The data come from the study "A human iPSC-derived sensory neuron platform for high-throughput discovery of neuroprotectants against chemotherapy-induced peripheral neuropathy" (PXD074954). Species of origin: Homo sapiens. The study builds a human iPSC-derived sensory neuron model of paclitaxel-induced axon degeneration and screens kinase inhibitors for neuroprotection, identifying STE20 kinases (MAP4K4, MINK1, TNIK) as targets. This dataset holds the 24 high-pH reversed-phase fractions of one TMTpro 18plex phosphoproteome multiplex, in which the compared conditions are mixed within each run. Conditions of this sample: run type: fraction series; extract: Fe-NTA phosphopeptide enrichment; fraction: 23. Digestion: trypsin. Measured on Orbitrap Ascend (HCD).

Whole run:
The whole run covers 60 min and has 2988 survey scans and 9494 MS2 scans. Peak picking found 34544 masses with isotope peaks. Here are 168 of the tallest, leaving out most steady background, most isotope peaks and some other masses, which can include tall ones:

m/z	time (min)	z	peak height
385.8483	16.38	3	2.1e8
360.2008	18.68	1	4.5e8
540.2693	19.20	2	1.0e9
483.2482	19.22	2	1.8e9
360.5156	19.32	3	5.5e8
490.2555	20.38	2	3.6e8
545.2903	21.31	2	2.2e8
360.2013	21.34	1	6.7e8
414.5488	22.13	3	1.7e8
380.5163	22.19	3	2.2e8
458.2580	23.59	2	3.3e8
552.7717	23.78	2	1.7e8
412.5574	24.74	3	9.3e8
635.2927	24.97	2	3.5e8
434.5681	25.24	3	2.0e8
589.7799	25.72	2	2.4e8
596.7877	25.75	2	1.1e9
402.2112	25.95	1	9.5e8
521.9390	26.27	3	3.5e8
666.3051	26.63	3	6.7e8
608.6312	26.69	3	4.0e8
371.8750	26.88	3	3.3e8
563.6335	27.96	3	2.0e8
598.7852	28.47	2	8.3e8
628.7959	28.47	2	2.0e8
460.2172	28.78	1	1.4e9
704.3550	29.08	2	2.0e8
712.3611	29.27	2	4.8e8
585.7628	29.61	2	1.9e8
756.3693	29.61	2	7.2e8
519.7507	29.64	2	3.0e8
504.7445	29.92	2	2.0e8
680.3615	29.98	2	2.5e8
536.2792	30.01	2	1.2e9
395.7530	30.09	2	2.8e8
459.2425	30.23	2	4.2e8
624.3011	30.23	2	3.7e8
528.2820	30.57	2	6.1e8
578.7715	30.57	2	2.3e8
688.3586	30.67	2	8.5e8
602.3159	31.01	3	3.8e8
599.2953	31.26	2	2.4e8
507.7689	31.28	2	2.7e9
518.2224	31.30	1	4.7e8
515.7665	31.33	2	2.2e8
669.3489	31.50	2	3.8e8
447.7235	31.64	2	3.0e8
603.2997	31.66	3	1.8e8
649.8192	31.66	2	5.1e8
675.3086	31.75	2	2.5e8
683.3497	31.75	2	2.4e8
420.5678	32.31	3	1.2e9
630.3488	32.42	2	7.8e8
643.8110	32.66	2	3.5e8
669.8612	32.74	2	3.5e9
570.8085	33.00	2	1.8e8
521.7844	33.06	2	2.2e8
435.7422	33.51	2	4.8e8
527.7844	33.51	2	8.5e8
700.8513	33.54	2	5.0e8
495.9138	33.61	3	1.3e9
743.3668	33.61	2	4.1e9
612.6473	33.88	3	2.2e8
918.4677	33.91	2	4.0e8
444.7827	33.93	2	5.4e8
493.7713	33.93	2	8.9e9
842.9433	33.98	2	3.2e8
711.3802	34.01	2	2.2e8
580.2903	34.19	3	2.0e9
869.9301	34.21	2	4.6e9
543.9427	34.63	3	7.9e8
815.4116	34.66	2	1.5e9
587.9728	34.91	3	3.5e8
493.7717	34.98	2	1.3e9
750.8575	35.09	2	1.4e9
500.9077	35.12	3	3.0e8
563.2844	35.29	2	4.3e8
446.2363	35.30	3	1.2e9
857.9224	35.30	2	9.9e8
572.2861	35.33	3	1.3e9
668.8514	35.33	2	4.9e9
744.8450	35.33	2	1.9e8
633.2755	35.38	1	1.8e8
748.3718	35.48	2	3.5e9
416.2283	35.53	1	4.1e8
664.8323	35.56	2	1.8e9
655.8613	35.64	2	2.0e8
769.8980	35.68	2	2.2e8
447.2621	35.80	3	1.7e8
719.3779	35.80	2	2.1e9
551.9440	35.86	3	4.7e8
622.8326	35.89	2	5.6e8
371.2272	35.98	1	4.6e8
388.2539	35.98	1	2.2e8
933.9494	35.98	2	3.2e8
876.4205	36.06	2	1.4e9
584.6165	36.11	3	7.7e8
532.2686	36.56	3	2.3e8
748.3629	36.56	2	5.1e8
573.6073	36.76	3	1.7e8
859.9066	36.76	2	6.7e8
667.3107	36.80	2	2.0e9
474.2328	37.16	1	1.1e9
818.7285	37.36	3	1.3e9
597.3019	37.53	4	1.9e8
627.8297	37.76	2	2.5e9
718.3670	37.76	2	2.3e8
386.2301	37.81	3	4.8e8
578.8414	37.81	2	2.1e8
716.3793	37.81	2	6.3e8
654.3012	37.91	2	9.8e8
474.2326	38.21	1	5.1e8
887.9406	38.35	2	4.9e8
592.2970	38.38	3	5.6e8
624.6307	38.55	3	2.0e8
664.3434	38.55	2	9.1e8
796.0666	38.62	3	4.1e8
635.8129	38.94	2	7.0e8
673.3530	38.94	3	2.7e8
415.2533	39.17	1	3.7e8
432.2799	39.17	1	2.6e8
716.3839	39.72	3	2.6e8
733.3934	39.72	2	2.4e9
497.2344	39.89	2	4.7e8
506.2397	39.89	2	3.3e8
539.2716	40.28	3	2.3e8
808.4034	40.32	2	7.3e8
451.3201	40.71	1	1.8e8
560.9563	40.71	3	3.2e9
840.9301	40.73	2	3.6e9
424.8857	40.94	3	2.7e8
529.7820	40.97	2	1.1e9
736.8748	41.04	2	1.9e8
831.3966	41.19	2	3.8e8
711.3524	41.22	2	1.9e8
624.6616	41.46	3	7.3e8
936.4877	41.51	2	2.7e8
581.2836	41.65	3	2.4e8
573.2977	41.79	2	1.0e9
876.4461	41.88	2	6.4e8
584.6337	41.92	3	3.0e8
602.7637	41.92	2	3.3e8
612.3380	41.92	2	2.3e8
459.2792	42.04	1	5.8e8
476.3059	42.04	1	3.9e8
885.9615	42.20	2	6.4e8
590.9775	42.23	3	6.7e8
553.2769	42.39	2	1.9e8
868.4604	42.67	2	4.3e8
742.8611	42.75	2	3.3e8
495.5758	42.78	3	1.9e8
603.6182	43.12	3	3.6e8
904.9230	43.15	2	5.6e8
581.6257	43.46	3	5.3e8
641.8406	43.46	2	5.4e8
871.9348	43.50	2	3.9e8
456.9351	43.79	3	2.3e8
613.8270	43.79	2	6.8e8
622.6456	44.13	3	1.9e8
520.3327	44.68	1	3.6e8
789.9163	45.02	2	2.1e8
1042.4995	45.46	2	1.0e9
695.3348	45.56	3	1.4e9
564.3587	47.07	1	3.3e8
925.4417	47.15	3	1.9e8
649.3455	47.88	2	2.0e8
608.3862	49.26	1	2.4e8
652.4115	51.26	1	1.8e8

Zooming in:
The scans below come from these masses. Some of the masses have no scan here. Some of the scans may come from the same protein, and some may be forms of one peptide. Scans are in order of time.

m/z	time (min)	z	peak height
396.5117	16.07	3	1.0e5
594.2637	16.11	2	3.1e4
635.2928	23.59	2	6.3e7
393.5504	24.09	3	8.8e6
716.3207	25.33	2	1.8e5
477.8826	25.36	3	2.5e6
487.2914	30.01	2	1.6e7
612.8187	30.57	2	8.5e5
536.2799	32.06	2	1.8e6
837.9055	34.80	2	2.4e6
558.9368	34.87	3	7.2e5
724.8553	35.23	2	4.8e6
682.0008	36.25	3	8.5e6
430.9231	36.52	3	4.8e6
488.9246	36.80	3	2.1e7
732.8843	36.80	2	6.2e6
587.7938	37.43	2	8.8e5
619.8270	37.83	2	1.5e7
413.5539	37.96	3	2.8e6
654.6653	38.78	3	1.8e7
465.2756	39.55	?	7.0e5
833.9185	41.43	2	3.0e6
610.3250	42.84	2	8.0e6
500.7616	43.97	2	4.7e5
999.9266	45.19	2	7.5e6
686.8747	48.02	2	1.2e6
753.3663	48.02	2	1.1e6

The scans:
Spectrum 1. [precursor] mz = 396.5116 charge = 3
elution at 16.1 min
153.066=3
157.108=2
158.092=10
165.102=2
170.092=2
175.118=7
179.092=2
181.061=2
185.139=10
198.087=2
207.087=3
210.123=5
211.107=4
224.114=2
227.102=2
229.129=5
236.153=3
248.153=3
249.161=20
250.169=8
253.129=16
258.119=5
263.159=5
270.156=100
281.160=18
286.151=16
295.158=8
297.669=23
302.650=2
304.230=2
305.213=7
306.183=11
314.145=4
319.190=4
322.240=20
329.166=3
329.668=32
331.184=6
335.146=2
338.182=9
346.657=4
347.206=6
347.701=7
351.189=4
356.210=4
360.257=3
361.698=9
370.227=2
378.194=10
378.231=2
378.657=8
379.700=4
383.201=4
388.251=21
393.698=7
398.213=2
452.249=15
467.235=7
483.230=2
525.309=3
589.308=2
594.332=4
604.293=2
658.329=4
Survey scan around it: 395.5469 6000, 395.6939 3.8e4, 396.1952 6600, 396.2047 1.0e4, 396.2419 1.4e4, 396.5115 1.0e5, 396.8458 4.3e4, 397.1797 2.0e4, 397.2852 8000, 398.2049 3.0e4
Candidate sequences:
- (tmtpro)-M(ox)HS(ph)AEGR: 0.90
Source protein: Olfactory receptor 2L2 (OR2L2, Q8NH16) (or a close relative)
Peak labels:
153.066=3 (n/a)
157.108=2 (y1-H2O)
158.092=10 (y1-NH3)
165.102=2 (n/a)
170.092=2 (n/a)
175.118=7 (y1)
179.092=2 (n/a)
181.061=2 (n/a)
185.139=10 (n/a)
198.087=2 (n/a)
207.087=3 (n/a)
210.123=5 (n/a)
211.107=4 (n/a)
224.114=2 (n/a)
227.102=2 (n/a)
229.129=5 (n/a)
236.153=3 (n/a)
248.153=3 (n/a)
249.161=20 (n/a)
250.169=8 (n/a)
253.129=16 (n/a)
258.119=5 (n/a)
263.159=5 (n/a)
270.156=100 (n/a)
281.160=18 (n/a)
286.151=16 (b2-H2O^2+)
295.158=8 (b2^2+)
297.669=23 (n/a)
302.650=2 (n/a)
304.230=2 (n/a)
305.213=7 (whole tag)
306.183=11 (n/a)
314.145=4 (n/a)
319.190=4 (n/a)
322.240=20 (n/a)
329.166=3 (n/a)
329.668=32 (b3-H3PO4^2+)
331.184=6 (n/a)
335.146=2 (n/a)
338.182=9 (n/a)
346.657=4 (n/a)
347.206=6 (n/a)
347.701=7 (n/a)
351.189=4 (n/a)
356.210=4 (n/a)
360.257=3 (n/a)
361.698=9 (n/a)
370.227=2 (n/a)
378.194=10 (n/a)
378.231=2 (n/a)
378.657=8 (b3^2+)
379.700=4 (n/a)
383.201=4 (n/a)
388.251=21 (n/a)
393.698=7 (n/a)
398.213=2 (n/a)
452.249=15 (b1)
467.235=7 (n/a)
483.230=2 (n/a)
525.309=3 (b2-CH4SO)
589.308=2 (b2)
594.332=4 (n/a)
604.293=2 (n/a)
658.329=4 (b3-H3PO4)

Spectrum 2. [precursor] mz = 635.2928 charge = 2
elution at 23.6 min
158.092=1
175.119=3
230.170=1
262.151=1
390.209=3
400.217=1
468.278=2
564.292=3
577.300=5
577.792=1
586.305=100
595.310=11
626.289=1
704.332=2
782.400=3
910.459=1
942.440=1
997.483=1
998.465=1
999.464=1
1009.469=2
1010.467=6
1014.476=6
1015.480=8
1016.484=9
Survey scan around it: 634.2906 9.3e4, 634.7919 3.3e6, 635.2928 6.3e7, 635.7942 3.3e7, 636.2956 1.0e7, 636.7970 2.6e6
Candidate sequences:
- (tmtpro)-YS(ph)SGTQSR: 0.25
- (tmtpro)-YSS(ph)GTQSR: 0.25
- (tmtpro)-YSSGT(ph)QSR: 0.20
The site of the modification is ambiguous.
Source protein: Adhesion G protein-coupled receptor L2 (ADGRL2, O95490), if the peptide is right
Peak labels under the best match:
158.092=1 (y1-NH3)
175.119=3 (y1)
230.170=1 (n/a)
262.151=1 (y2)
390.209=3 (y3)
400.217=1 (n/a)
468.278=2 (b1)
564.292=3 (n/a)
577.300=5 (n/a)
577.792=1 (n/a)
586.305=100 (precursor-H3PO4^2+)
595.310=11 (n/a)
626.289=1 (precursor-H2O^2+)
704.332=2 (y7-H3PO4)
782.400=3 (b5-H3PO4)
910.459=1 (b6-H3PO4)
942.440=1 (n/a)
997.483=1 (b7-H3PO4)
998.465=1 (n/a)
999.464=1 (n/a)
1009.469=2 (n/a)
1010.467=6 (n/a)
1014.476=6 (n/a)
1015.480=8 (n/a)
1016.484=9 (n/a)

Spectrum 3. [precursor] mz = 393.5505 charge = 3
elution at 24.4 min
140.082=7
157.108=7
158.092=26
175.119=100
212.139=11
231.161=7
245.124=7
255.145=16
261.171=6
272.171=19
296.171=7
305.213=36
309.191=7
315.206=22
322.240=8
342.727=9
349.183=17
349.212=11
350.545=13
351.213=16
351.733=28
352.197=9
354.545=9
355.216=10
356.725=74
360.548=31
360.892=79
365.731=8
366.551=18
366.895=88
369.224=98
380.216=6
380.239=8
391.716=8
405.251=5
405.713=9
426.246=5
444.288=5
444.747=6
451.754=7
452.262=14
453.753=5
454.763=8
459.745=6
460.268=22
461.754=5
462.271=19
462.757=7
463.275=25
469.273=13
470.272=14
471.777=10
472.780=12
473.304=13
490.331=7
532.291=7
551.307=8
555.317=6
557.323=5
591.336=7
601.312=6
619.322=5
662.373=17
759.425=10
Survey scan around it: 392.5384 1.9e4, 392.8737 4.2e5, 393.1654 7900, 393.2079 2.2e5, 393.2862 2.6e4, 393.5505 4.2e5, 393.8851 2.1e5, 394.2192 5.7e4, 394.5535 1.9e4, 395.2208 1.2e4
Candidate sequences: no peptide assigned

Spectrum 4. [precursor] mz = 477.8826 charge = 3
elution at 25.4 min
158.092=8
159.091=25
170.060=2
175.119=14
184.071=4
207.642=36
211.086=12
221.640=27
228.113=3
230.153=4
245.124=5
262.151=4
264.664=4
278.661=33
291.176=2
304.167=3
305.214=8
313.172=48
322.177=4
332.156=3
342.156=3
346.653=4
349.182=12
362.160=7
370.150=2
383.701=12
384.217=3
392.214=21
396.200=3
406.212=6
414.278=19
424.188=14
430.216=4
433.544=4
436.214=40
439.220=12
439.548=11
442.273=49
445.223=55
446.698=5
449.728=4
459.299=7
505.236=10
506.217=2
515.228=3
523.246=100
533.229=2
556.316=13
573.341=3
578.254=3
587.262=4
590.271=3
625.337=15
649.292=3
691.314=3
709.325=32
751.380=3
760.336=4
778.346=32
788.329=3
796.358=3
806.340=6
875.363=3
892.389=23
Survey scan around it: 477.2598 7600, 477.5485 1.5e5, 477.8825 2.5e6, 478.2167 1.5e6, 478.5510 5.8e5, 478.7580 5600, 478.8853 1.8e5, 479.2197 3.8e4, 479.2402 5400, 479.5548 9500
Candidate sequences:
- (tmtpro)-HNS(ph)WSSSSR: 0.99
Source protein: Enhancer of mRNA-decapping protein 3 (EDC3, Q96F86)
Peak labels:
158.092=8 (y1-NH3)
159.091=25 (imm. W)
170.060=2 (n/a)
175.119=14 (y1)
184.071=4 (n/a)
207.642=36 (n/a)
211.086=12 (n/a)
221.640=27 (b1^2+)
228.113=3 (n/a)
230.153=4 (n/a)
245.124=5 (y2-NH3)
262.151=4 (y2)
264.664=4 (n/a)
278.661=33 (b2^2+)
291.176=2 (n/a)
304.167=3 (n/a)
305.214=8 (whole tag)
313.172=48 (b3-H3PO4^2+)
322.177=4 (n/a)
332.156=3 (y3-NH3)
342.156=3 (n/a)
346.653=4 (y6-NH3^2+)
349.182=12 (y3)
362.160=7 (b3^2+)
370.150=2 (n/a)
383.701=12 (n/a)
384.217=3 (n/a)
392.214=21 (n/a)
396.200=3 (n/a)
406.212=6 (b4-H3PO4^2+)
414.278=19 (a1)
424.188=14 (n/a)
430.216=4 (n/a)
433.544=4 (n/a)
436.214=40 (y4)
439.220=12 (n/a)
439.548=11 (n/a)
442.273=49 (b1)
445.223=55 (precursor-H3PO4^3+)
446.698=5 (y8-H3PO4^2+)
449.728=4 (b5-H3PO4^2+)
459.299=7 (n/a)
505.236=10 (y5-H2O)
506.217=2 (y5-NH3)
515.228=3 (n/a)
523.246=100 (y5)
533.229=2 (b6-H2O^2+)
556.316=13 (b2)
573.341=3 (n/a)
578.254=3 (n/a)
587.262=4 (n/a)
590.271=3 (n/a)
625.337=15 (b3-H3PO4)
649.292=3 (n/a)
691.314=3 (y6-H2O)
709.325=32 (y6)
751.380=3 (n/a)
760.336=4 (n/a)
778.346=32 (y7-H3PO4)
788.329=3 (n/a)
796.358=3 (n/a)
806.340=6 (n/a)
875.363=3 (n/a)
892.389=23 (y8-H3PO4)

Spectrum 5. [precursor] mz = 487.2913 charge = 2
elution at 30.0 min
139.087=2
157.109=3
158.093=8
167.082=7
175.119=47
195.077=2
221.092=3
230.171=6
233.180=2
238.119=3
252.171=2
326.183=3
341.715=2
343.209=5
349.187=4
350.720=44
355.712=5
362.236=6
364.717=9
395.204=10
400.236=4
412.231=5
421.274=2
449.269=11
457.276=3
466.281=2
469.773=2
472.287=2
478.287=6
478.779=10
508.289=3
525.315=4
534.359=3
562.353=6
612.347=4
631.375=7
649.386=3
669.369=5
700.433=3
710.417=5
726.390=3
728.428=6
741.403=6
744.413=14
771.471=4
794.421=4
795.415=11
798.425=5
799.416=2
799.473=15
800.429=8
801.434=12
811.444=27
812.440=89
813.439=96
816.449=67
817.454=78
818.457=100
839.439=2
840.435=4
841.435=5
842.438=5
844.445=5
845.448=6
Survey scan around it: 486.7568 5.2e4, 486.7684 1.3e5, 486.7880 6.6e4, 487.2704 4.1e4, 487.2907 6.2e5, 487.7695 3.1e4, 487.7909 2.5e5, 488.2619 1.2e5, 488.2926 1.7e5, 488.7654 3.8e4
Candidate sequences:
- (tmtpro)-GSLS(-h2o)PAR: 0.90
Source protein: Zinc finger protein 609 (ZNF609, O15014) (or a close relative)
Peak labels:
139.087=2 (n/a)
157.109=3 (y1-H2O)
158.093=8 (y1-NH3)
167.082=7 (n/a)
175.119=47 (y1)
195.077=2 (n/a)
221.092=3 (n/a)
230.171=6 (n/a)
233.180=2 (n/a)
238.119=3 (n/a)
252.171=2 (n/a)
326.183=3 (y3-NH3)
341.715=2 (n/a)
343.209=5 (y3)
349.187=4 (n/a)
350.720=44 (n/a)
355.712=5 (n/a)
362.236=6 (b1)
364.717=9 (n/a)
395.204=10 (y4-NH3)
400.236=4 (n/a)
412.231=5 (y4)
421.274=2 (a2)
449.269=11 (b2)
457.276=3 (n/a)
466.281=2 (n/a)
469.773=2 (n/a)
472.287=2 (n/a)
478.287=6 (precursor-H2O^2+)
478.779=10 (precursor-NH3^2+)
508.289=3 (y5-NH3)
525.315=4 (y5)
534.359=3 (a3)
562.353=6 (b3)
612.347=4 (y6)
631.375=7 (b4)
649.386=3 (n/a)
669.369=5 (n/a)
700.433=3 (a5)
710.417=5 (b5-H2O)
726.390=3 (n/a)
728.428=6 (b5)
741.403=6 (n/a)
744.413=14 (n/a)
771.471=4 (n/a)
794.421=4 (n/a)
795.415=11 (n/a)
798.425=5 (n/a)
799.416=2 (n/a)
799.473=15 (n/a)
800.429=8 (n/a)
801.434=12 (n/a)
811.444=27 (n/a)
812.440=89 (n/a)
813.439=96 (n/a)
816.449=67 (n/a)
817.454=78 (n/a)
818.457=100 (n/a)
839.439=2 (n/a)
840.435=4 (n/a)
841.435=5 (n/a)
842.438=5 (n/a)
844.445=5 (n/a)
845.448=6 (n/a)

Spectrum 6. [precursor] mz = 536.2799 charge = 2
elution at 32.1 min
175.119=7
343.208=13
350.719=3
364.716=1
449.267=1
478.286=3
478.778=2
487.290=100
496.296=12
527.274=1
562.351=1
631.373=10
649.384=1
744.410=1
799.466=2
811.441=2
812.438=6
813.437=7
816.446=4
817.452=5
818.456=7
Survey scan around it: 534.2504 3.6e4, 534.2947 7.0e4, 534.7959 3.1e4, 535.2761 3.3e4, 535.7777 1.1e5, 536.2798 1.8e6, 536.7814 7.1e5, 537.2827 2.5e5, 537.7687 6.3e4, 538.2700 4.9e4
Against scan 5, this peptide measures about 97.98 Da heavier. Recurring here: scan 5's b2, b3, y1 and y3.
Candidate sequences:
- (tmtpro)-GSLS(ph)PAR: 0.98
Source protein: Zinc finger protein 609 (ZNF609, O15014) (or a close relative)
Peak labels:
175.119=7 (y1)
343.208=13 (y3)
350.719=3 (n/a)
364.716=1 (n/a)
449.267=1 (b2)
478.286=3 (n/a)
478.778=2 (n/a)
487.290=100 (precursor-H3PO4^2+)
496.296=12 (n/a)
527.274=1 (precursor-H2O^2+)
562.351=1 (b3)
631.373=10 (b4-H3PO4)
649.384=1 (n/a)
744.410=1 (n/a)
799.466=2 (b6-H3PO4)
811.441=2 (n/a)
812.438=6 (n/a)
813.437=7 (n/a)
816.446=4 (n/a)
817.452=5 (n/a)
818.456=7 (n/a)

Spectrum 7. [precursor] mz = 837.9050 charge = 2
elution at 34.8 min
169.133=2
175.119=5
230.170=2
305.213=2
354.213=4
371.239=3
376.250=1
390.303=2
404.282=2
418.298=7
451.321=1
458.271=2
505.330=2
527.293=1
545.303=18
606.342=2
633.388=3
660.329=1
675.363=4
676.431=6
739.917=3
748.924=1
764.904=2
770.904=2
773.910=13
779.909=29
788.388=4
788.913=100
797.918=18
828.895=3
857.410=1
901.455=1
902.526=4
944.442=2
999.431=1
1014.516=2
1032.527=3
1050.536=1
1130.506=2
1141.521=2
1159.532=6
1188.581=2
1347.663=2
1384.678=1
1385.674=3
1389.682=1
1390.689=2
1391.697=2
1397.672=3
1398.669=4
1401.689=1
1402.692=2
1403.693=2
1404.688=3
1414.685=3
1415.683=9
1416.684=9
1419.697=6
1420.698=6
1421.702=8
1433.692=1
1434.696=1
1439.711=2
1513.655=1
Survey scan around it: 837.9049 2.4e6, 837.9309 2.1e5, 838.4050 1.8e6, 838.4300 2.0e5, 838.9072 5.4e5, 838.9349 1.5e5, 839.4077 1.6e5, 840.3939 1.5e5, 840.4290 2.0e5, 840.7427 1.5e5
Candidate sequences:
- (tmtpro)-LSQSS(ph)QDSSPVR: 0.70
- (tmtpro)-LSQS(ph)SQDSSPVR: 0.30
The site of the modification is ambiguous.
Source protein: Histone acetyltransferase KAT7 (KAT7, O95251)
Peak labels under the best match:
169.133=2 (n/a)
175.119=5 (y1)
230.170=2 (n/a)
305.213=2 (whole tag)
354.213=4 (y3-NH3)
371.239=3 (y3)
376.250=1 (n/a)
390.303=2 (a1)
404.282=2 (n/a)
418.298=7 (b1)
451.321=1 (n/a)
458.271=2 (y4)
505.330=2 (b2)
527.293=1 (y5-H2O)
545.303=18 (y5)
606.342=2 (n/a)
633.388=3 (b3)
660.329=1 (y6)
675.363=4 (n/a)
676.431=6 (n/a)
739.917=3 (n/a)
748.924=1 (n/a)
764.904=2 (n/a)
770.904=2 (n/a)
773.910=13 (n/a)
779.909=29 (n/a)
788.388=4 (y7)
788.913=100 (precursor-H3PO4^2+)
797.918=18 (n/a)
828.895=3 (precursor-H2O^2+)
857.410=1 (y8-H3PO4)
901.455=1 (n/a)
902.526=4 (n/a)
944.442=2 (y9-H3PO4)
999.431=1 (n/a)
1014.516=2 (n/a)
1032.527=3 (b7-H3PO4)
1050.536=1 (n/a)
1130.506=2 (b7)
1141.521=2 (n/a)
1159.532=6 (y11-H3PO4)
1188.581=2 (n/a)
1347.663=2 (n/a)
1384.678=1 (n/a)
1385.674=3 (n/a)
1389.682=1 (n/a)
1390.689=2 (n/a)
1391.697=2 (n/a)
1397.672=3 (n/a)
1398.669=4 (n/a)
1401.689=1 (n/a)
1402.692=2 (n/a)
1403.693=2 (n/a)
1404.688=3 (n/a)
1414.685=3 (n/a)
1415.683=9 (n/a)
1416.684=9 (n/a)
1419.697=6 (n/a)
1420.698=6 (n/a)
1421.702=8 (n/a)
1433.692=1 (n/a)
1434.696=1 (n/a)
1439.711=2 (n/a)
1513.655=1 (n/a)

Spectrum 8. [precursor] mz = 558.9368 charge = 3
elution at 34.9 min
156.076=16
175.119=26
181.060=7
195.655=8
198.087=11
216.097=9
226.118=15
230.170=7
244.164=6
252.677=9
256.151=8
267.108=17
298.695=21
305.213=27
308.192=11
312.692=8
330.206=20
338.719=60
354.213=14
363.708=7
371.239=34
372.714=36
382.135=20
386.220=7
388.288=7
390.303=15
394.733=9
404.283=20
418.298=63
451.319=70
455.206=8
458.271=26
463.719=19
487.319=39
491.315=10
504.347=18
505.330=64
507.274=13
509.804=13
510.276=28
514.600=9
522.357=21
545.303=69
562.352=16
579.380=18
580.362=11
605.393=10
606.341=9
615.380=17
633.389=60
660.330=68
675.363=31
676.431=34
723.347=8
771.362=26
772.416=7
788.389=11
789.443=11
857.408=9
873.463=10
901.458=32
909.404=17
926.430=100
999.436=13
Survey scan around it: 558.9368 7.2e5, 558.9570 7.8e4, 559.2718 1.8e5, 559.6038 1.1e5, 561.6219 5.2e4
Candidate sequences:
- (tmtpro)-LSQS(ph)SQDSSPVR: 0.55
- (tmtpro)-LSQSS(ph)QDSSPVR: 0.45
The site of the modification is ambiguous.
Source protein: Histone acetyltransferase KAT7 (KAT7, O95251)
Peak labels under the best match:
156.076=16 (n/a)
175.119=26 (y1)
181.060=7 (n/a)
195.655=8 (n/a)
198.087=11 (n/a)
216.097=9 (n/a)
226.118=15 (n/a)
230.170=7 (n/a)
244.164=6 (n/a)
252.677=9 (n/a)
256.151=8 (n/a)
267.108=17 (n/a)
298.695=21 (n/a)
305.213=27 (whole tag)
308.192=11 (n/a)
312.692=8 (n/a)
330.206=20 (n/a)
338.719=60 (n/a)
354.213=14 (y3-NH3)
363.708=7 (n/a)
371.239=34 (y3)
372.714=36 (n/a)
382.135=20 (n/a)
386.220=7 (n/a)
388.288=7 (n/a)
390.303=15 (a1)
394.733=9 (n/a)
404.283=20 (n/a)
418.298=63 (b1)
451.319=70 (n/a)
455.206=8 (n/a)
458.271=26 (y4)
463.719=19 (n/a)
487.319=39 (b2-H2O)
491.315=10 (n/a)
504.347=18 (n/a)
505.330=64 (b2)
507.274=13 (n/a)
509.804=13 (n/a)
510.276=28 (n/a)
514.600=9 (n/a)
522.357=21 (n/a)
545.303=69 (y5)
562.352=16 (n/a)
579.380=18 (n/a)
580.362=11 (n/a)
605.393=10 (a3)
606.341=9 (n/a)
615.380=17 (b3-H2O)
633.389=60 (b3)
660.330=68 (y6)
675.363=31 (n/a)
676.431=34 (n/a)
723.347=8 (n/a)
771.362=26 (y7-NH3)
772.416=7 (n/a)
788.389=11 (y7)
789.443=11 (b5-H3PO4)
857.408=9 (y8-H2O)
873.463=10 (n/a)
901.458=32 (n/a)
909.404=17 (n/a)
926.430=100 (n/a)
999.436=13 (n/a)

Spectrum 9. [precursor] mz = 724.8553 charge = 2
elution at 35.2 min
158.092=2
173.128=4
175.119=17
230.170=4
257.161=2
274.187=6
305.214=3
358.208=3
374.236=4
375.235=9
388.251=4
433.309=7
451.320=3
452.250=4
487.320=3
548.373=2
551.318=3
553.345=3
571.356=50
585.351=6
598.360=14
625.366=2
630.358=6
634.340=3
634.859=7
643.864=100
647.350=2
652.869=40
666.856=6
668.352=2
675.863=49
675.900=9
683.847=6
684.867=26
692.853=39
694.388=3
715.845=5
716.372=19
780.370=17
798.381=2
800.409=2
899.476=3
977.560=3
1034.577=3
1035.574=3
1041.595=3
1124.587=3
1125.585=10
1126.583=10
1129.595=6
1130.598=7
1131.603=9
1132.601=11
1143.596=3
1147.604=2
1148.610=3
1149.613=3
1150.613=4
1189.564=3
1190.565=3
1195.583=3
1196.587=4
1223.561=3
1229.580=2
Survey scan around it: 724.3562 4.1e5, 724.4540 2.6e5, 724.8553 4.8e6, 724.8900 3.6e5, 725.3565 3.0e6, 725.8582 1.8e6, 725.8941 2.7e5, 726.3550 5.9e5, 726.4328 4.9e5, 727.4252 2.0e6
Candidate sequences:
- (tmtpro)-M(ox)VC(cam)S(ph)PVTVR: 0.99
Source protein: Nuclear envelope pore membrane protein POM 121 (POM121, Q96HA1) (or a close relative)
Peak labels:
158.092=2 (y1-NH3)
173.128=4 (n/a)
175.119=17 (y1)
230.170=4 (n/a)
257.161=2 (y2-NH3)
274.187=6 (y2)
305.214=3 (whole tag)
358.208=3 (y3-NH3)
374.236=4 (n/a)
375.235=9 (y3)
388.251=4 (n/a)
433.309=7 (n/a)
451.320=3 (n/a)
452.250=4 (b1)
487.320=3 (b2-CH4SO)
548.373=2 (n/a)
551.318=3 (b2)
553.345=3 (y5-H2O)
571.356=50 (y5)
585.351=6 (n/a)
598.360=14 (n/a)
625.366=2 (n/a)
630.358=6 (n/a)
634.340=3 (n/a)
634.859=7 (n/a)
643.864=100 (n/a)
647.350=2 (b3-CH4SO)
652.869=40 (n/a)
666.856=6 (n/a)
668.352=2 (n/a)
675.863=49 (precursor-H3PO4^2+)
675.900=9 (n/a)
683.847=6 (n/a)
684.867=26 (n/a)
692.853=39 (precursor-CH4SO^2+)
694.388=3 (n/a)
715.845=5 (precursor-H2O^2+)
716.372=19 (n/a)
780.370=17 (b4-H3PO4)
798.381=2 (n/a)
800.409=2 (y7-H3PO4)
899.476=3 (y8-H3PO4)
977.560=3 (n/a)
1034.577=3 (n/a)
1035.574=3 (n/a)
1041.595=3 (n/a)
1124.587=3 (n/a)
1125.585=10 (n/a)
1126.583=10 (n/a)
1129.595=6 (n/a)
1130.598=7 (n/a)
1131.603=9 (n/a)
1132.601=11 (n/a)
1143.596=3 (n/a)
1147.604=2 (n/a)
1148.610=3 (n/a)
1149.613=3 (n/a)
1150.613=4 (n/a)
1189.564=3 (n/a)
1190.565=3 (n/a)
1195.583=3 (n/a)
1196.587=4 (n/a)
1223.561=3 (n/a)
1229.580=2 (n/a)

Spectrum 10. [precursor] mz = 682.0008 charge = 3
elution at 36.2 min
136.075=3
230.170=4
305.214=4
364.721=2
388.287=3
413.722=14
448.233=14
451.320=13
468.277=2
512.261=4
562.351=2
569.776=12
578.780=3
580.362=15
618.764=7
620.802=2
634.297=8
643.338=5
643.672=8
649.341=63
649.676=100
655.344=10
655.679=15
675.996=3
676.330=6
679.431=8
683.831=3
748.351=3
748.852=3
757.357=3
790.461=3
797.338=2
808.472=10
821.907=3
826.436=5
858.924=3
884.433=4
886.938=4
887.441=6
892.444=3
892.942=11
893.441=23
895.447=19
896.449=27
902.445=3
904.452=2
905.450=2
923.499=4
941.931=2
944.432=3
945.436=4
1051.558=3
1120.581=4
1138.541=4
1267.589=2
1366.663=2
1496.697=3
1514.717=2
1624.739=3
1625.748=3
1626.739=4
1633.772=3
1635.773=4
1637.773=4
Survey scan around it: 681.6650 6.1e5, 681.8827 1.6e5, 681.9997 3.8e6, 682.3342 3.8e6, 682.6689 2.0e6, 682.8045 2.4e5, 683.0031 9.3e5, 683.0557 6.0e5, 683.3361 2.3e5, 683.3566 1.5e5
Candidate sequences:
- (tmtpro)-YRSDS(ph)QDEVEK(tmtpro): 0.99
Source protein: Mitochondrial fission regulator 1 (MTFR1, Q15390)
Peak labels:
136.075=3 (imm. Y)
230.170=4 (n/a)
305.214=4 (whole tag)
364.721=2 (n/a)
388.287=3 (n/a)
413.722=14 (b4^2+)
448.233=14 (b5-H3PO4^2+)
451.320=13 (y1)
468.277=2 (b1)
512.261=4 (b6-H3PO4^2+)
562.351=2 (y2-H2O)
569.776=12 (b7-H3PO4^2+)
578.780=3 (n/a)
580.362=15 (y2)
618.764=7 (b7^2+)
620.802=2 (n/a)
634.297=8 (b8-H3PO4^2+)
643.338=5 (n/a)
643.672=8 (n/a)
649.341=63 (precursor-H3PO4^3+)
649.676=100 (precursor-H3PO4^3+ isotope)
655.344=10 (n/a)
655.679=15 (n/a)
675.996=3 (precursor-H2O^3+)
676.330=6 (precursor-NH3^3+)
679.431=8 (y3)
683.831=3 (b9-H3PO4^2+)
748.351=3 (b10-H3PO4^2+)
748.852=3 (b10-H3PO4^2+ isotope)
757.357=3 (n/a)
790.461=3 (y4-H2O)
797.338=2 (b10^2+)
808.472=10 (y4)
821.907=3 (n/a)
826.436=5 (b4)
858.924=3 (n/a)
884.433=4 (n/a)
886.938=4 (n/a)
887.441=6 (n/a)
892.444=3 (n/a)
892.942=11 (n/a)
893.441=23 (n/a)
895.447=19 (n/a)
896.449=27 (n/a)
902.445=3 (n/a)
904.452=2 (n/a)
905.450=2 (n/a)
923.499=4 (y5)
941.931=2 (n/a)
944.432=3 (n/a)
945.436=4 (n/a)
1051.558=3 (y6)
1120.581=4 (y7-H3PO4)
1138.541=4 (b7-H3PO4)
1267.589=2 (b8-H3PO4)
1366.663=2 (b9-H3PO4)
1496.697=3 (n/a)
1514.717=2 (n/a)
1624.739=3 (n/a)
1625.748=3 (n/a)
1626.739=4 (n/a)
1633.772=3 (n/a)
1635.773=4 (n/a)
1637.773=4 (n/a)

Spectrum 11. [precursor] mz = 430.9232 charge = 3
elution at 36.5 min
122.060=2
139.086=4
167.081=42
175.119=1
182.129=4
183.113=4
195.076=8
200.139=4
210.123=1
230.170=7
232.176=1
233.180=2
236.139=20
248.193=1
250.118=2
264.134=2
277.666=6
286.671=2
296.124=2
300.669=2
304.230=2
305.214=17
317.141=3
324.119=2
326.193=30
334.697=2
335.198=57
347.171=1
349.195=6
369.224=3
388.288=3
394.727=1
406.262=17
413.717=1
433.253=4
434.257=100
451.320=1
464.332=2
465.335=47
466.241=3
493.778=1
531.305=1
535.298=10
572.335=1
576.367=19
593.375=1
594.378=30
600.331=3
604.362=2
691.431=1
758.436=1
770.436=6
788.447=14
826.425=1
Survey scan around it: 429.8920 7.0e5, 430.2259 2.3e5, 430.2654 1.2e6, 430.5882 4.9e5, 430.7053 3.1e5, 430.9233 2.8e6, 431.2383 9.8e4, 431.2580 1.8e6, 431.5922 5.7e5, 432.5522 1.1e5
Candidate sequences: no confident match

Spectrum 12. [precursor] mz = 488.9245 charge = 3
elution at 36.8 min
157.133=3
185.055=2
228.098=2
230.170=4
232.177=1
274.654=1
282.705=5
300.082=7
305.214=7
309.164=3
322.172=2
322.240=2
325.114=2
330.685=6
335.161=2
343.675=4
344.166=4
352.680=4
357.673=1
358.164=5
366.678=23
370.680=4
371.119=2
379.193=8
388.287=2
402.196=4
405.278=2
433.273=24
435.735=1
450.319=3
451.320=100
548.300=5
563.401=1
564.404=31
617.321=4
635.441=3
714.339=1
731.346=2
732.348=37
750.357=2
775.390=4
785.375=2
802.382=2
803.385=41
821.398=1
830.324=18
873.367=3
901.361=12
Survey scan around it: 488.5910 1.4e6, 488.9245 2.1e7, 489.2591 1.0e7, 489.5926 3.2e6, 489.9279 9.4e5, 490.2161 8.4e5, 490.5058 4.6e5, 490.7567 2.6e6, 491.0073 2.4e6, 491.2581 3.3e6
Candidate sequences:
- (tmtpro)-QDS(ph)DALK(tmtpro): 0.99
Source protein: A-kinase anchor protein 6 (AKAP6, Q13023)
Peak labels:
157.133=3 (n/a)
185.055=2 (n/a)
228.098=2 (n/a)
230.170=4 (n/a)
232.177=1 (n/a)
274.654=1 (n/a)
282.705=5 (y2^2+)
300.082=7 (n/a)
305.214=7 (whole tag)
309.164=3 (n/a)
322.172=2 (n/a)
322.240=2 (n/a)
325.114=2 (n/a)
330.685=6 (n/a)
335.161=2 (n/a)
343.675=4 (n/a)
344.166=4 (n/a)
352.680=4 (n/a)
357.673=1 (n/a)
358.164=5 (n/a)
366.678=23 (n/a)
370.680=4 (n/a)
371.119=2 (n/a)
379.193=8 (n/a)
388.287=2 (n/a)
402.196=4 (n/a)
405.278=2 (a1)
433.273=24 (b1)
435.735=1 (n/a)
450.319=3 (n/a)
451.320=100 (y1)
548.300=5 (b2)
563.401=1 (n/a)
564.404=31 (y2)
617.321=4 (b3-H3PO4)
635.441=3 (y3)
714.339=1 (n/a)
731.346=2 (n/a)
732.348=37 (b4-H3PO4)
750.357=2 (n/a)
775.390=4 (n/a)
785.375=2 (n/a)
802.382=2 (n/a)
803.385=41 (b5-H3PO4)
821.398=1 (n/a)
830.324=18 (b4)
873.367=3 (a5)
901.361=12 (b5)

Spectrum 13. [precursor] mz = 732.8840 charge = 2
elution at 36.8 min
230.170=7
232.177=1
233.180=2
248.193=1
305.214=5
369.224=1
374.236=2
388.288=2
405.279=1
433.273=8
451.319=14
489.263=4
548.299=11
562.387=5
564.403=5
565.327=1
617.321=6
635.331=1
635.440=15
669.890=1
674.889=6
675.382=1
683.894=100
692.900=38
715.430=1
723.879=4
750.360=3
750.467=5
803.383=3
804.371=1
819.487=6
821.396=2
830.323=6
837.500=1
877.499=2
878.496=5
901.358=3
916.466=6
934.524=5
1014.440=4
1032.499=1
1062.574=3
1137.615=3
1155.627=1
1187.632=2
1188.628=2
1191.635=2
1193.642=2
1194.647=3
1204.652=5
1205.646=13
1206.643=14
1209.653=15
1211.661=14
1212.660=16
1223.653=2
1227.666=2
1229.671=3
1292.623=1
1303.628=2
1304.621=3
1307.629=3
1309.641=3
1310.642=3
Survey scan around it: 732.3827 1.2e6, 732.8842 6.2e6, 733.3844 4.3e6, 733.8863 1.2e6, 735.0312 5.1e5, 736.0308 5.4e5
Same neutral mass as scan 12, at another charge and at about the same time. Recurring here: that scan's b1, b2, b4, b5, y1, y2 and y3.
Candidate sequences:
- (tmtpro)-QDS(ph)DALK(tmtpro): 0.99
Source protein: A-kinase anchor protein 6 (AKAP6, Q13023)
Peak labels:
230.170=7 (n/a)
232.177=1 (n/a)
233.180=2 (n/a)
248.193=1 (n/a)
305.214=5 (whole tag)
369.224=1 (n/a)
374.236=2 (n/a)
388.288=2 (n/a)
405.279=1 (a1)
433.273=8 (b1)
451.319=14 (y1)
489.263=4 (n/a)
548.299=11 (b2)
562.387=5 (n/a)
564.403=5 (y2)
565.327=1 (n/a)
617.321=6 (b3-H3PO4)
635.331=1 (n/a)
635.440=15 (y3)
669.890=1 (n/a)
674.889=6 (n/a)
675.382=1 (n/a)
683.894=100 (precursor-H3PO4^2+)
692.900=38 (n/a)
715.430=1 (n/a)
723.879=4 (precursor-H2O^2+)
750.360=3 (n/a)
750.467=5 (y4)
803.383=3 (b5-H3PO4)
804.371=1 (n/a)
819.487=6 (y5-H3PO4)
821.396=2 (n/a)
830.323=6 (b4)
837.500=1 (n/a)
877.499=2 (n/a)
878.496=5 (n/a)
901.358=3 (b5)
916.466=6 (b6-H3PO4)
934.524=5 (y6-H3PO4)
1014.440=4 (b6)
1032.499=1 (y6)
1062.574=3 (n/a)
1137.615=3 (n/a)
1155.627=1 (n/a)
1187.632=2 (n/a)
1188.628=2 (n/a)
1191.635=2 (n/a)
1193.642=2 (n/a)
1194.647=3 (n/a)
1204.652=5 (n/a)
1205.646=13 (n/a)
1206.643=14 (n/a)
1209.653=15 (n/a)
1211.661=14 (n/a)
1212.660=16 (n/a)
1223.653=2 (n/a)
1227.666=2 (n/a)
1229.671=3 (n/a)
1292.623=1 (n/a)
1303.628=2 (n/a)
1304.621=3 (n/a)
1307.629=3 (n/a)
1309.641=3 (n/a)
1310.642=3 (n/a)

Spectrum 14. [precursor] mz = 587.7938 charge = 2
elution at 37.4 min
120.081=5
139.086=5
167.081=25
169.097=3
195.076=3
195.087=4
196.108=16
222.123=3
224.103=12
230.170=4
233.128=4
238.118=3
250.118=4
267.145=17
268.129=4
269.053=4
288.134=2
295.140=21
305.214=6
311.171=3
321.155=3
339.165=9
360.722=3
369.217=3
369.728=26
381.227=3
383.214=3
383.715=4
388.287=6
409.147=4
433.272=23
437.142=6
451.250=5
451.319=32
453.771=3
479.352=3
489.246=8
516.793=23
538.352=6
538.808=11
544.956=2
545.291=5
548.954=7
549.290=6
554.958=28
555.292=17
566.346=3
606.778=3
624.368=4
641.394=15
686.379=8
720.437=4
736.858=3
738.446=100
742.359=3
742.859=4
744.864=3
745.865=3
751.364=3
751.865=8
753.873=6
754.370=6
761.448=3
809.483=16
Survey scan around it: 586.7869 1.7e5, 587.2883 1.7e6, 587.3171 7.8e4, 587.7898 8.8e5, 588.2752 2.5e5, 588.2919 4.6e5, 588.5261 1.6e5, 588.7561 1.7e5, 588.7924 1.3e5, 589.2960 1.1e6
Candidate sequences: not identified

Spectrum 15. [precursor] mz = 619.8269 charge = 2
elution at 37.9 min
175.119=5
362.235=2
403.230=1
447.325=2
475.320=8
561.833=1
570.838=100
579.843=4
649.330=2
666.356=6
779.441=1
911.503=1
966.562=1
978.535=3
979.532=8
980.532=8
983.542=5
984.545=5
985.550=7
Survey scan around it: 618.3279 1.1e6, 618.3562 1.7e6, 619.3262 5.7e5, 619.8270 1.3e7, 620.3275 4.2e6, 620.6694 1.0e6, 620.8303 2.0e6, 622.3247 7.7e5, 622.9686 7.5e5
Candidate sequences:
- (tmtpro)-GLPPS(ph)VER: 0.99
Source protein: RNA binding motif protein, X-linked-like-1 (RBMXL1, Q96E39)
Peak labels:
175.119=5 (y1)
362.235=2 (b1)
403.230=1 (y3)
447.325=2 (a2)
475.320=8 (b2)
561.833=1 (n/a)
570.838=100 (precursor-H3PO4^2+)
579.843=4 (n/a)
649.330=2 (n/a)
666.356=6 (y6-H3PO4)
779.441=1 (y7-H3PO4)
911.503=1 (n/a)
966.562=1 (b7-H3PO4)
978.535=3 (n/a)
979.532=8 (n/a)
980.532=8 (n/a)
983.542=5 (n/a)
984.545=5 (n/a)
985.550=7 (n/a)

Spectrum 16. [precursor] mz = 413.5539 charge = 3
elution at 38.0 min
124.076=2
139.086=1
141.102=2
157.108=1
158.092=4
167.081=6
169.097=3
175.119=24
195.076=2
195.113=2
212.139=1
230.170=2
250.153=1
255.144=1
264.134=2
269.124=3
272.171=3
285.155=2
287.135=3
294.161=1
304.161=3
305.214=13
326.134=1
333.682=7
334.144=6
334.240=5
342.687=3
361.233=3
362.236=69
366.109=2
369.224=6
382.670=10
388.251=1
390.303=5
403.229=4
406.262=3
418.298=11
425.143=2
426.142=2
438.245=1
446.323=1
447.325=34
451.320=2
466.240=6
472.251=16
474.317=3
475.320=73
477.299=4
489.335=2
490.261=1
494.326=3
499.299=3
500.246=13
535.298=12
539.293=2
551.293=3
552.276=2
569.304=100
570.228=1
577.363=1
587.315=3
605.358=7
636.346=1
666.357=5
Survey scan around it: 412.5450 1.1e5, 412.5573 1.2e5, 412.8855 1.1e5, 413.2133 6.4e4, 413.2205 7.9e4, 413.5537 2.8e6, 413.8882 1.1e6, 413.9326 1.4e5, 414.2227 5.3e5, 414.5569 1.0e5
The same neutral mass as scan 15, in a different charge state and at about the same time. Shared peaks include scan 15's b1, b2, y1 and y3.
Candidate sequences:
- (tmtpro)-GLPPS(ph)VER: 0.99
Source protein: RNA binding motif protein, X-linked-like-1 (RBMXL1, Q96E39)
Peak labels:
124.076=2 (n/a)
139.086=1 (n/a)
141.102=2 (n/a)
157.108=1 (y1-H2O)
158.092=4 (y1-NH3)
167.081=6 (n/a)
169.097=3 (n/a)
175.119=24 (y1)
195.076=2 (n/a)
195.113=2 (int. PP)
212.139=1 (n/a)
230.170=2 (n/a)
250.153=1 (n/a)
255.144=1 (n/a)
264.134=2 (n/a)
269.124=3 (n/a)
272.171=3 (n/a)
285.155=2 (y5-H3PO4^2+)
287.135=3 (y2-NH3)
294.161=1 (n/a)
304.161=3 (y2)
305.214=13 (whole tag)
326.134=1 (n/a)
333.682=7 (y6-H3PO4^2+)
334.144=6 (y5^2+)
334.240=5 (a1)
342.687=3 (n/a)
361.233=3 (n/a)
362.236=69 (b1)
366.109=2 (n/a)
369.224=6 (n/a)
382.670=10 (y6^2+)
388.251=1 (n/a)
390.303=5 (n/a)
403.229=4 (y3)
406.262=3 (n/a)
418.298=11 (n/a)
425.143=2 (n/a)
426.142=2 (n/a)
438.245=1 (n/a)
446.323=1 (n/a)
447.325=34 (a2)
451.320=2 (n/a)
466.240=6 (n/a)
472.251=16 (y4-H3PO4)
474.317=3 (n/a)
475.320=73 (b2)
477.299=4 (n/a)
489.335=2 (n/a)
490.261=1 (n/a)
494.326=3 (n/a)
499.299=3 (n/a)
500.246=13 (n/a)
535.298=12 (n/a)
539.293=2 (n/a)
551.293=3 (n/a)
552.276=2 (n/a)
569.304=100 (y5-H3PO4)
570.228=1 (y4)
577.363=1 (n/a)
587.315=3 (n/a)
605.358=7 (n/a)
636.346=1 (n/a)
666.357=5 (y6-H3PO4)

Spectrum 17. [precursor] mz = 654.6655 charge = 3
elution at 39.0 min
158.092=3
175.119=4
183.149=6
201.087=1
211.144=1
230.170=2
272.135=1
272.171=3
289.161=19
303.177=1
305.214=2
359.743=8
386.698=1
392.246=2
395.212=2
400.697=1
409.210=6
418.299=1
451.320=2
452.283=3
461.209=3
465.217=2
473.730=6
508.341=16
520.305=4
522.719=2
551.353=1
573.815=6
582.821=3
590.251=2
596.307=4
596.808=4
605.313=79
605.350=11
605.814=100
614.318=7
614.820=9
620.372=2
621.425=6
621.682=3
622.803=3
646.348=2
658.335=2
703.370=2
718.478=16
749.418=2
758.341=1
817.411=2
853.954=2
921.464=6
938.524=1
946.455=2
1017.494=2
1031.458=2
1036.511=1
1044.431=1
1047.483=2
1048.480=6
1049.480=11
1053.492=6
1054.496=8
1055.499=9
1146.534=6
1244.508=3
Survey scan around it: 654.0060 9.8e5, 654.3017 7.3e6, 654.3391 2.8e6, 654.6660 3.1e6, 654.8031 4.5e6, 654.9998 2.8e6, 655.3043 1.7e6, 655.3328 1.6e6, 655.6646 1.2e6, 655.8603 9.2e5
Candidate sequences:
- (tmtpro)-SQGS(ph)GNEAEPLGK(tmtpro): 0.99
Source protein: SPATS2-like protein (SPATS2L, Q9NUQ6)
Peak labels:
158.092=3 (n/a)
175.119=4 (n/a)
183.149=6 (n/a)
201.087=1 (n/a)
211.144=1 (n/a)
230.170=2 (n/a)
272.135=1 (n/a)
272.171=3 (n/a)
289.161=19 (n/a)
303.177=1 (n/a)
305.214=2 (whole tag)
359.743=8 (y4^2+)
386.698=1 (n/a)
392.246=2 (b1)
395.212=2 (n/a)
400.697=1 (n/a)
409.210=6 (n/a)
418.299=1 (n/a)
451.320=2 (y1)
452.283=3 (n/a)
461.209=3 (n/a)
465.217=2 (n/a)
473.730=6 (n/a)
508.341=16 (y2)
520.305=4 (b2)
522.719=2 (n/a)
551.353=1 (n/a)
573.815=6 (n/a)
582.821=3 (n/a)
590.251=2 (n/a)
596.307=4 (n/a)
596.808=4 (n/a)
605.313=79 (n/a)
605.350=11 (n/a)
605.814=100 (n/a)
614.318=7 (n/a)
614.820=9 (n/a)
620.372=2 (n/a)
621.425=6 (y3)
621.682=3 (n/a)
622.803=3 (n/a)
646.348=2 (b4-H3PO4)
658.335=2 (n/a)
703.370=2 (b5-H3PO4)
718.478=16 (y4)
749.418=2 (n/a)
758.341=1 (n/a)
817.411=2 (b6-H3PO4)
853.954=2 (n/a)
921.464=6 (n/a)
938.524=1 (n/a)
946.455=2 (b7-H3PO4)
1017.494=2 (b8-H3PO4)
1031.458=2 (n/a)
1036.511=1 (n/a)
1044.431=1 (b7)
1047.483=2 (n/a)
1048.480=6 (n/a)
1049.480=11 (n/a)
1053.492=6 (n/a)
1054.496=8 (n/a)
1055.499=9 (n/a)
1146.534=6 (b9-H3PO4)
1244.508=3 (b9)

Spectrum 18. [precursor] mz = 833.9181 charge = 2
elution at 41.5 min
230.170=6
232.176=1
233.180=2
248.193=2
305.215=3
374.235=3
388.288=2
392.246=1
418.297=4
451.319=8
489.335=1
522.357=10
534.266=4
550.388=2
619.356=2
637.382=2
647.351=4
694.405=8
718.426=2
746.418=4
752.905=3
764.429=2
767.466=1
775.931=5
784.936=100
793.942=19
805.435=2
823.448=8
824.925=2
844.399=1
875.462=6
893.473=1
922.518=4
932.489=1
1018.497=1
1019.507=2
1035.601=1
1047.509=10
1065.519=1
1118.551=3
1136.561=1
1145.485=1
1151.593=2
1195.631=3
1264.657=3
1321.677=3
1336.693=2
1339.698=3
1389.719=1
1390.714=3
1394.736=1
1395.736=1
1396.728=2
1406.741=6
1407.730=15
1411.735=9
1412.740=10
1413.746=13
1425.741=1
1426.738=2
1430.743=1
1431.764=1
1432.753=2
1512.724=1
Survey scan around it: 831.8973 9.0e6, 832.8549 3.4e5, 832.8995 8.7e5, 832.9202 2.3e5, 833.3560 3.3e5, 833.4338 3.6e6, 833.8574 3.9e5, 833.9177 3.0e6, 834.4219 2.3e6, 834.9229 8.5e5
Candidate sequences:
- (tmtpro)-S(ph)C(cam)LVEGDAK(tmtpro): 0.99
Source protein: Tyrosine-protein phosphatase non-receptor type 12 (PTPN12, Q05209)
Peak labels:
230.170=6 (n/a)
232.176=1 (n/a)
233.180=2 (n/a)
248.193=2 (n/a)
305.215=3 (whole tag)
374.235=3 (n/a)
388.288=2 (n/a)
392.246=1 (n/a)
418.297=4 (n/a)
451.319=8 (y1)
489.335=1 (n/a)
522.357=10 (y2)
534.266=4 (b2-H3PO4)
550.388=2 (n/a)
619.356=2 (n/a)
637.382=2 (y3)
647.351=4 (b3-H3PO4)
694.405=8 (y4)
718.426=2 (n/a)
746.418=4 (b4-H3PO4)
752.905=3 (n/a)
764.429=2 (n/a)
767.466=1 (n/a)
775.931=5 (n/a)
784.936=100 (precursor-H3PO4^2+)
793.942=19 (n/a)
805.435=2 (y5-H2O)
823.448=8 (y5)
824.925=2 (n/a)
844.399=1 (b4)
875.462=6 (b5-H3PO4)
893.473=1 (n/a)
922.518=4 (y6)
932.489=1 (b6-H3PO4)
1018.497=1 (n/a)
1019.507=2 (n/a)
1035.601=1 (y7)
1047.509=10 (b7-H3PO4)
1065.519=1 (n/a)
1118.551=3 (b8-H3PO4)
1136.561=1 (n/a)
1145.485=1 (b7)
1151.593=2 (n/a)
1195.631=3 (y8)
1264.657=3 (n/a)
1321.677=3 (n/a)
1336.693=2 (n/a)
1339.698=3 (n/a)
1389.719=1 (n/a)
1390.714=3 (n/a)
1394.736=1 (n/a)
1395.736=1 (n/a)
1396.728=2 (n/a)
1406.741=6 (n/a)
1407.730=15 (n/a)
1411.735=9 (n/a)
1412.740=10 (n/a)
1413.746=13 (n/a)
1425.741=1 (n/a)
1426.738=2 (n/a)
1430.743=1 (n/a)
1431.764=1 (n/a)
1432.753=2 (n/a)
1512.724=1 (n/a)

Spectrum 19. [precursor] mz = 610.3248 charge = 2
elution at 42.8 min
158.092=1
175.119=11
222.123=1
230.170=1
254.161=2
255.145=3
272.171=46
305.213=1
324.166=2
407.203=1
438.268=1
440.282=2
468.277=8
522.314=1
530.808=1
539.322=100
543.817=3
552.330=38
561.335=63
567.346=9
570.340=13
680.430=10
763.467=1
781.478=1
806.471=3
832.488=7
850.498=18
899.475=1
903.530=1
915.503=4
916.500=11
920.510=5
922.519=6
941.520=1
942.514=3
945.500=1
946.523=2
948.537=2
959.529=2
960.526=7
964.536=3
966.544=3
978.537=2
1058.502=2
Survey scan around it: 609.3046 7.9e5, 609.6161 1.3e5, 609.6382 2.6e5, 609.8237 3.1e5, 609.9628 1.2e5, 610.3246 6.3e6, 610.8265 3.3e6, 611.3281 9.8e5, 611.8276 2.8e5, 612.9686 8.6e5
Candidate sequences:
- (tmtpro)-YVLTS(ph)PR: 0.99
Source protein: Coiled-coil domain-containing protein 177 (CCDC177, Q9NQR7)
Peak labels:
158.092=1 (y1-NH3)
175.119=11 (y1)
222.123=1 (n/a)
230.170=1 (n/a)
254.161=2 (y2-H2O)
255.145=3 (y2-NH3)
272.171=46 (y2)
305.213=1 (whole tag)
324.166=2 (n/a)
407.203=1 (n/a)
438.268=1 (n/a)
440.282=2 (a1)
468.277=8 (b1)
522.314=1 (n/a)
530.808=1 (n/a)
539.322=100 (n/a)
543.817=3 (n/a)
552.330=38 (n/a)
561.335=63 (precursor-H3PO4^2+)
567.346=9 (b2)
570.340=13 (n/a)
680.430=10 (b3)
763.467=1 (b4-H2O)
781.478=1 (b4)
806.471=3 (n/a)
832.488=7 (n/a)
850.498=18 (b5-H3PO4)
899.475=1 (n/a)
903.530=1 (n/a)
915.503=4 (n/a)
916.500=11 (n/a)
920.510=5 (n/a)
922.519=6 (n/a)
941.520=1 (n/a)
942.514=3 (n/a)
945.500=1 (n/a)
946.523=2 (n/a)
948.537=2 (n/a)
959.529=2 (n/a)
960.526=7 (n/a)
964.536=3 (n/a)
966.544=3 (n/a)
978.537=2 (n/a)
1058.502=2 (n/a)

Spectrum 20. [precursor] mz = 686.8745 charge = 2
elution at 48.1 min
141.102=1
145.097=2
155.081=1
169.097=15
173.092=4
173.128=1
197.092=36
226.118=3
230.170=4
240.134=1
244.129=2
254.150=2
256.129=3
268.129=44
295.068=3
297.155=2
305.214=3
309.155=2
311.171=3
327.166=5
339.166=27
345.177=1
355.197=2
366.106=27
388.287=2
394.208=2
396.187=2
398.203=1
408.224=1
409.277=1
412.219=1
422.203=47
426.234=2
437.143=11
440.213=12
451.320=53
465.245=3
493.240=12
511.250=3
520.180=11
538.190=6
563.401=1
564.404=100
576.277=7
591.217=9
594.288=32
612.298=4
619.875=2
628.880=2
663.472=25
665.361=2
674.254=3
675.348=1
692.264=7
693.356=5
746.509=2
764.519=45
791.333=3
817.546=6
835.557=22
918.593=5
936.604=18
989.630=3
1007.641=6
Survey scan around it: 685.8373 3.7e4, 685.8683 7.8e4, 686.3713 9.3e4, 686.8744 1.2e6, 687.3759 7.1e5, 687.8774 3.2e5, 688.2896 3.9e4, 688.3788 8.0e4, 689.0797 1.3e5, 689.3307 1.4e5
Candidate sequences:
- (ac)-T(ph)AAATATVLK(tmtpro): 0.99
Source protein: Pleckstrin homology-like domain family A member 3 (PHLDA3, Q9Y5J5)
Peak labels:
141.102=1 (n/a)
145.097=2 (int. AT-CO)
155.081=1 (int. AT-H2O)
169.097=15 (n/a)
173.092=4 (int. AT)
173.128=1 (n/a)
197.092=36 (b2-H3PO4)
226.118=3 (int. AAT-H2O)
230.170=4 (n/a)
240.134=1 (n/a)
244.129=2 (int. AAT)
254.150=2 (n/a)
256.129=3 (n/a)
268.129=44 (b3-H3PO4)
295.068=3 (b2)
297.155=2 (n/a)
305.214=3 (whole tag)
309.155=2 (n/a)
311.171=3 (n/a)
327.166=5 (n/a)
339.166=27 (b4-H3PO4)
345.177=1 (int. ATAT)
355.197=2 (n/a)
366.106=27 (b3)
388.287=2 (n/a)
394.208=2 (n/a)
396.187=2 (n/a)
398.203=1 (n/a)
408.224=1 (n/a)
409.277=1 (y5-H2O^2+)
412.219=1 (n/a)
422.203=47 (n/a)
426.234=2 (n/a)
437.143=11 (b4)
440.213=12 (b5-H3PO4)
451.320=53 (y1)
465.245=3 (n/a)
493.240=12 (n/a)
511.250=3 (b6-H3PO4)
520.180=11 (b5-H2O)
538.190=6 (b5)
563.401=1 (n/a)
564.404=100 (y2)
576.277=7 (n/a)
591.217=9 (b6-H2O)
594.288=32 (n/a)
612.298=4 (b7-H3PO4)
619.875=2 (n/a)
628.880=2 (n/a)
663.472=25 (y3)
665.361=2 (n/a)
674.254=3 (n/a)
675.348=1 (n/a)
692.264=7 (b7-H2O)
693.356=5 (n/a)
746.509=2 (y4-H2O)
764.519=45 (y4)
791.333=3 (b8-H2O)
817.546=6 (y5-H2O)
835.557=22 (y5)
918.593=5 (y6-H2O)
936.604=18 (y6)
989.630=3 (y7-H2O)
1007.641=6 (y7)

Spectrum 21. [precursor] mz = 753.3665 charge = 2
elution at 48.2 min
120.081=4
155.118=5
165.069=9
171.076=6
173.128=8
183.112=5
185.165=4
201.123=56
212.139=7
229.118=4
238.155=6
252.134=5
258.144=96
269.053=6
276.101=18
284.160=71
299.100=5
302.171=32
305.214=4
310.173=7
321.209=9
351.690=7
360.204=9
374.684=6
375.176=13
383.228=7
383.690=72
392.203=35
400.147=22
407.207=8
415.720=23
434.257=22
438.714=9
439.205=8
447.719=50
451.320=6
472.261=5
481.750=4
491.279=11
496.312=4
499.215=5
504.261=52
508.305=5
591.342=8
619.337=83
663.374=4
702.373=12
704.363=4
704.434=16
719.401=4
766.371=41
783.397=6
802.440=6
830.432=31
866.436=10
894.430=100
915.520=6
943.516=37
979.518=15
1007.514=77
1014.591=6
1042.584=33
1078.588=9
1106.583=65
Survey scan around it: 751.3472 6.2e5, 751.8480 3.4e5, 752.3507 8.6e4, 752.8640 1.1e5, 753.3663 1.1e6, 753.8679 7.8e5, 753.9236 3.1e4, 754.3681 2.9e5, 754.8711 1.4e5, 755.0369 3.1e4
Candidate sequences:
- (tmtpro)-EGQM(ox)QLVTS(ph)L: 0.99
Source protein: Adhesion G protein-coupled receptor L2 (ADGRL2, O95490)
Peak labels:
120.081=4 (n/a)
155.118=5 (n/a)
165.069=9 (n/a)
171.076=6 (n/a)
173.128=8 (n/a)
183.112=5 (n/a)
185.165=4 (n/a)
201.123=56 (y2-H3PO4)
212.139=7 (n/a)
229.118=4 (n/a)
238.155=6 (n/a)
252.134=5 (n/a)
258.144=96 (n/a)
269.053=6 (int. TS(ph))
276.101=18 (int. QM(ox))
284.160=71 (n/a)
299.100=5 (y2)
302.171=32 (y3-H3PO4)
305.214=4 (whole tag)
310.173=7 (n/a)
321.209=9 (n/a)
351.690=7 (n/a)
360.204=9 (n/a)
374.684=6 (n/a)
375.176=13 (n/a)
383.228=7 (n/a)
383.690=72 (n/a)
392.203=35 (n/a)
400.147=22 (y3)
407.207=8 (n/a)
415.720=23 (n/a)
434.257=22 (b1)
438.714=9 (n/a)
439.205=8 (n/a)
447.719=50 (n/a)
451.320=6 (n/a)
472.261=5 (n/a)
481.750=4 (n/a)
491.279=11 (b2)
496.312=4 (n/a)
499.215=5 (y4)
504.261=52 (n/a)
508.305=5 (n/a)
591.342=8 (a3)
619.337=83 (b3)
663.374=4 (n/a)
702.373=12 (b4-CH4SO)
704.363=4 (n/a)
704.434=16 (n/a)
719.401=4 (n/a)
766.371=41 (b4)
783.397=6 (n/a)
802.440=6 (n/a)
830.432=31 (b5-CH4SO)
866.436=10 (a5)
894.430=100 (b5)
915.520=6 (n/a)
943.516=37 (b6-CH4SO)
979.518=15 (a6)
1007.514=77 (b6)
1014.591=6 (n/a)
1042.584=33 (b7-CH4SO)
1078.588=9 (a7)
1106.583=65 (b7)

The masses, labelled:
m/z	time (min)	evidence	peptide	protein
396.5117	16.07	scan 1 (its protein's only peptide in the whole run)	(tmtpro)-M(ox)HS(ph)AEGR	OR2L2 (or a close relative) (rests on one peptide)
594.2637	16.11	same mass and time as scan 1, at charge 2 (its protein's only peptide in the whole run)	(tmtpro)-M(ox)HS(ph)AEGR	OR2L2 (or a close relative) (rests on one peptide)
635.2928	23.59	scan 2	(tmtpro)-YS(ph)SGTQSR (only a guess)	ADGRL2, if the peptide is right
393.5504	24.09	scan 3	unknown	-
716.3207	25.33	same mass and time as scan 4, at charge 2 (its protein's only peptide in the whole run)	(tmtpro)-HNS(ph)WSSSSR	EDC3 (rests on one peptide)
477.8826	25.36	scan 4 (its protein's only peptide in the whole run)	(tmtpro)-HNS(ph)WSSSSR	EDC3 (rests on one peptide)
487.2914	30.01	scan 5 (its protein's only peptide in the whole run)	(tmtpro)-GSLS(-h2o)PAR	ZNF609 (or a close relative) (rests on one peptide)
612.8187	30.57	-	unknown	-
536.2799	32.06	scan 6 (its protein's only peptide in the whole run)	(tmtpro)-GSLS(ph)PAR	ZNF609 (or a close relative) (rests on one peptide)
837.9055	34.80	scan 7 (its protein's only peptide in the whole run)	(tmtpro)-LSQSS(ph)QDSSPVR (site uncertain)	KAT7 (rests on one peptide)
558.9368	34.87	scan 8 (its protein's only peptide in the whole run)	(tmtpro)-LSQS(ph)SQDSSPVR (site uncertain)	KAT7 (rests on one peptide)
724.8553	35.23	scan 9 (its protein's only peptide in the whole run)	(tmtpro)-M(ox)VC(cam)S(ph)PVTVR	POM121 (or a close relative) (rests on one peptide)
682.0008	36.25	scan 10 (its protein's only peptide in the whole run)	(tmtpro)-YRSDS(ph)QDEVEK(tmtpro)	MTFR1 (rests on one peptide)
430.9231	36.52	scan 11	unknown	-
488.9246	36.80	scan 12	(tmtpro)-QDS(ph)DALK(tmtpro)	AKAP6
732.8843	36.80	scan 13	(tmtpro)-QDS(ph)DALK(tmtpro)	AKAP6
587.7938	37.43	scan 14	unknown	-
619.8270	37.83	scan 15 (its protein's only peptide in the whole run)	(tmtpro)-GLPPS(ph)VER	RBMXL1 (rests on one peptide)
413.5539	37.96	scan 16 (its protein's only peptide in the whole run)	(tmtpro)-GLPPS(ph)VER	RBMXL1 (rests on one peptide)
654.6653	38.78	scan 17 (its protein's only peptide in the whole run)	(tmtpro)-SQGS(ph)GNEAEPLGK(tmtpro)	SPATS2L (rests on one peptide)
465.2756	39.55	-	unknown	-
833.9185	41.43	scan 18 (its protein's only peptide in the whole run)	(tmtpro)-S(ph)C(cam)LVEGDAK(tmtpro)	PTPN12 (rests on one peptide)
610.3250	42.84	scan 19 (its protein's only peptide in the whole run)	(tmtpro)-YVLTS(ph)PR	CCDC177 (rests on one peptide)
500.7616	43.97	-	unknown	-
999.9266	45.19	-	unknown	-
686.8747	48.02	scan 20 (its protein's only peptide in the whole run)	(ac)-T(ph)AAATATVLK(tmtpro)	PHLDA3 (rests on one peptide)
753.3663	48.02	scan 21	(tmtpro)-EGQM(ox)QLVTS(ph)L	ADGRL2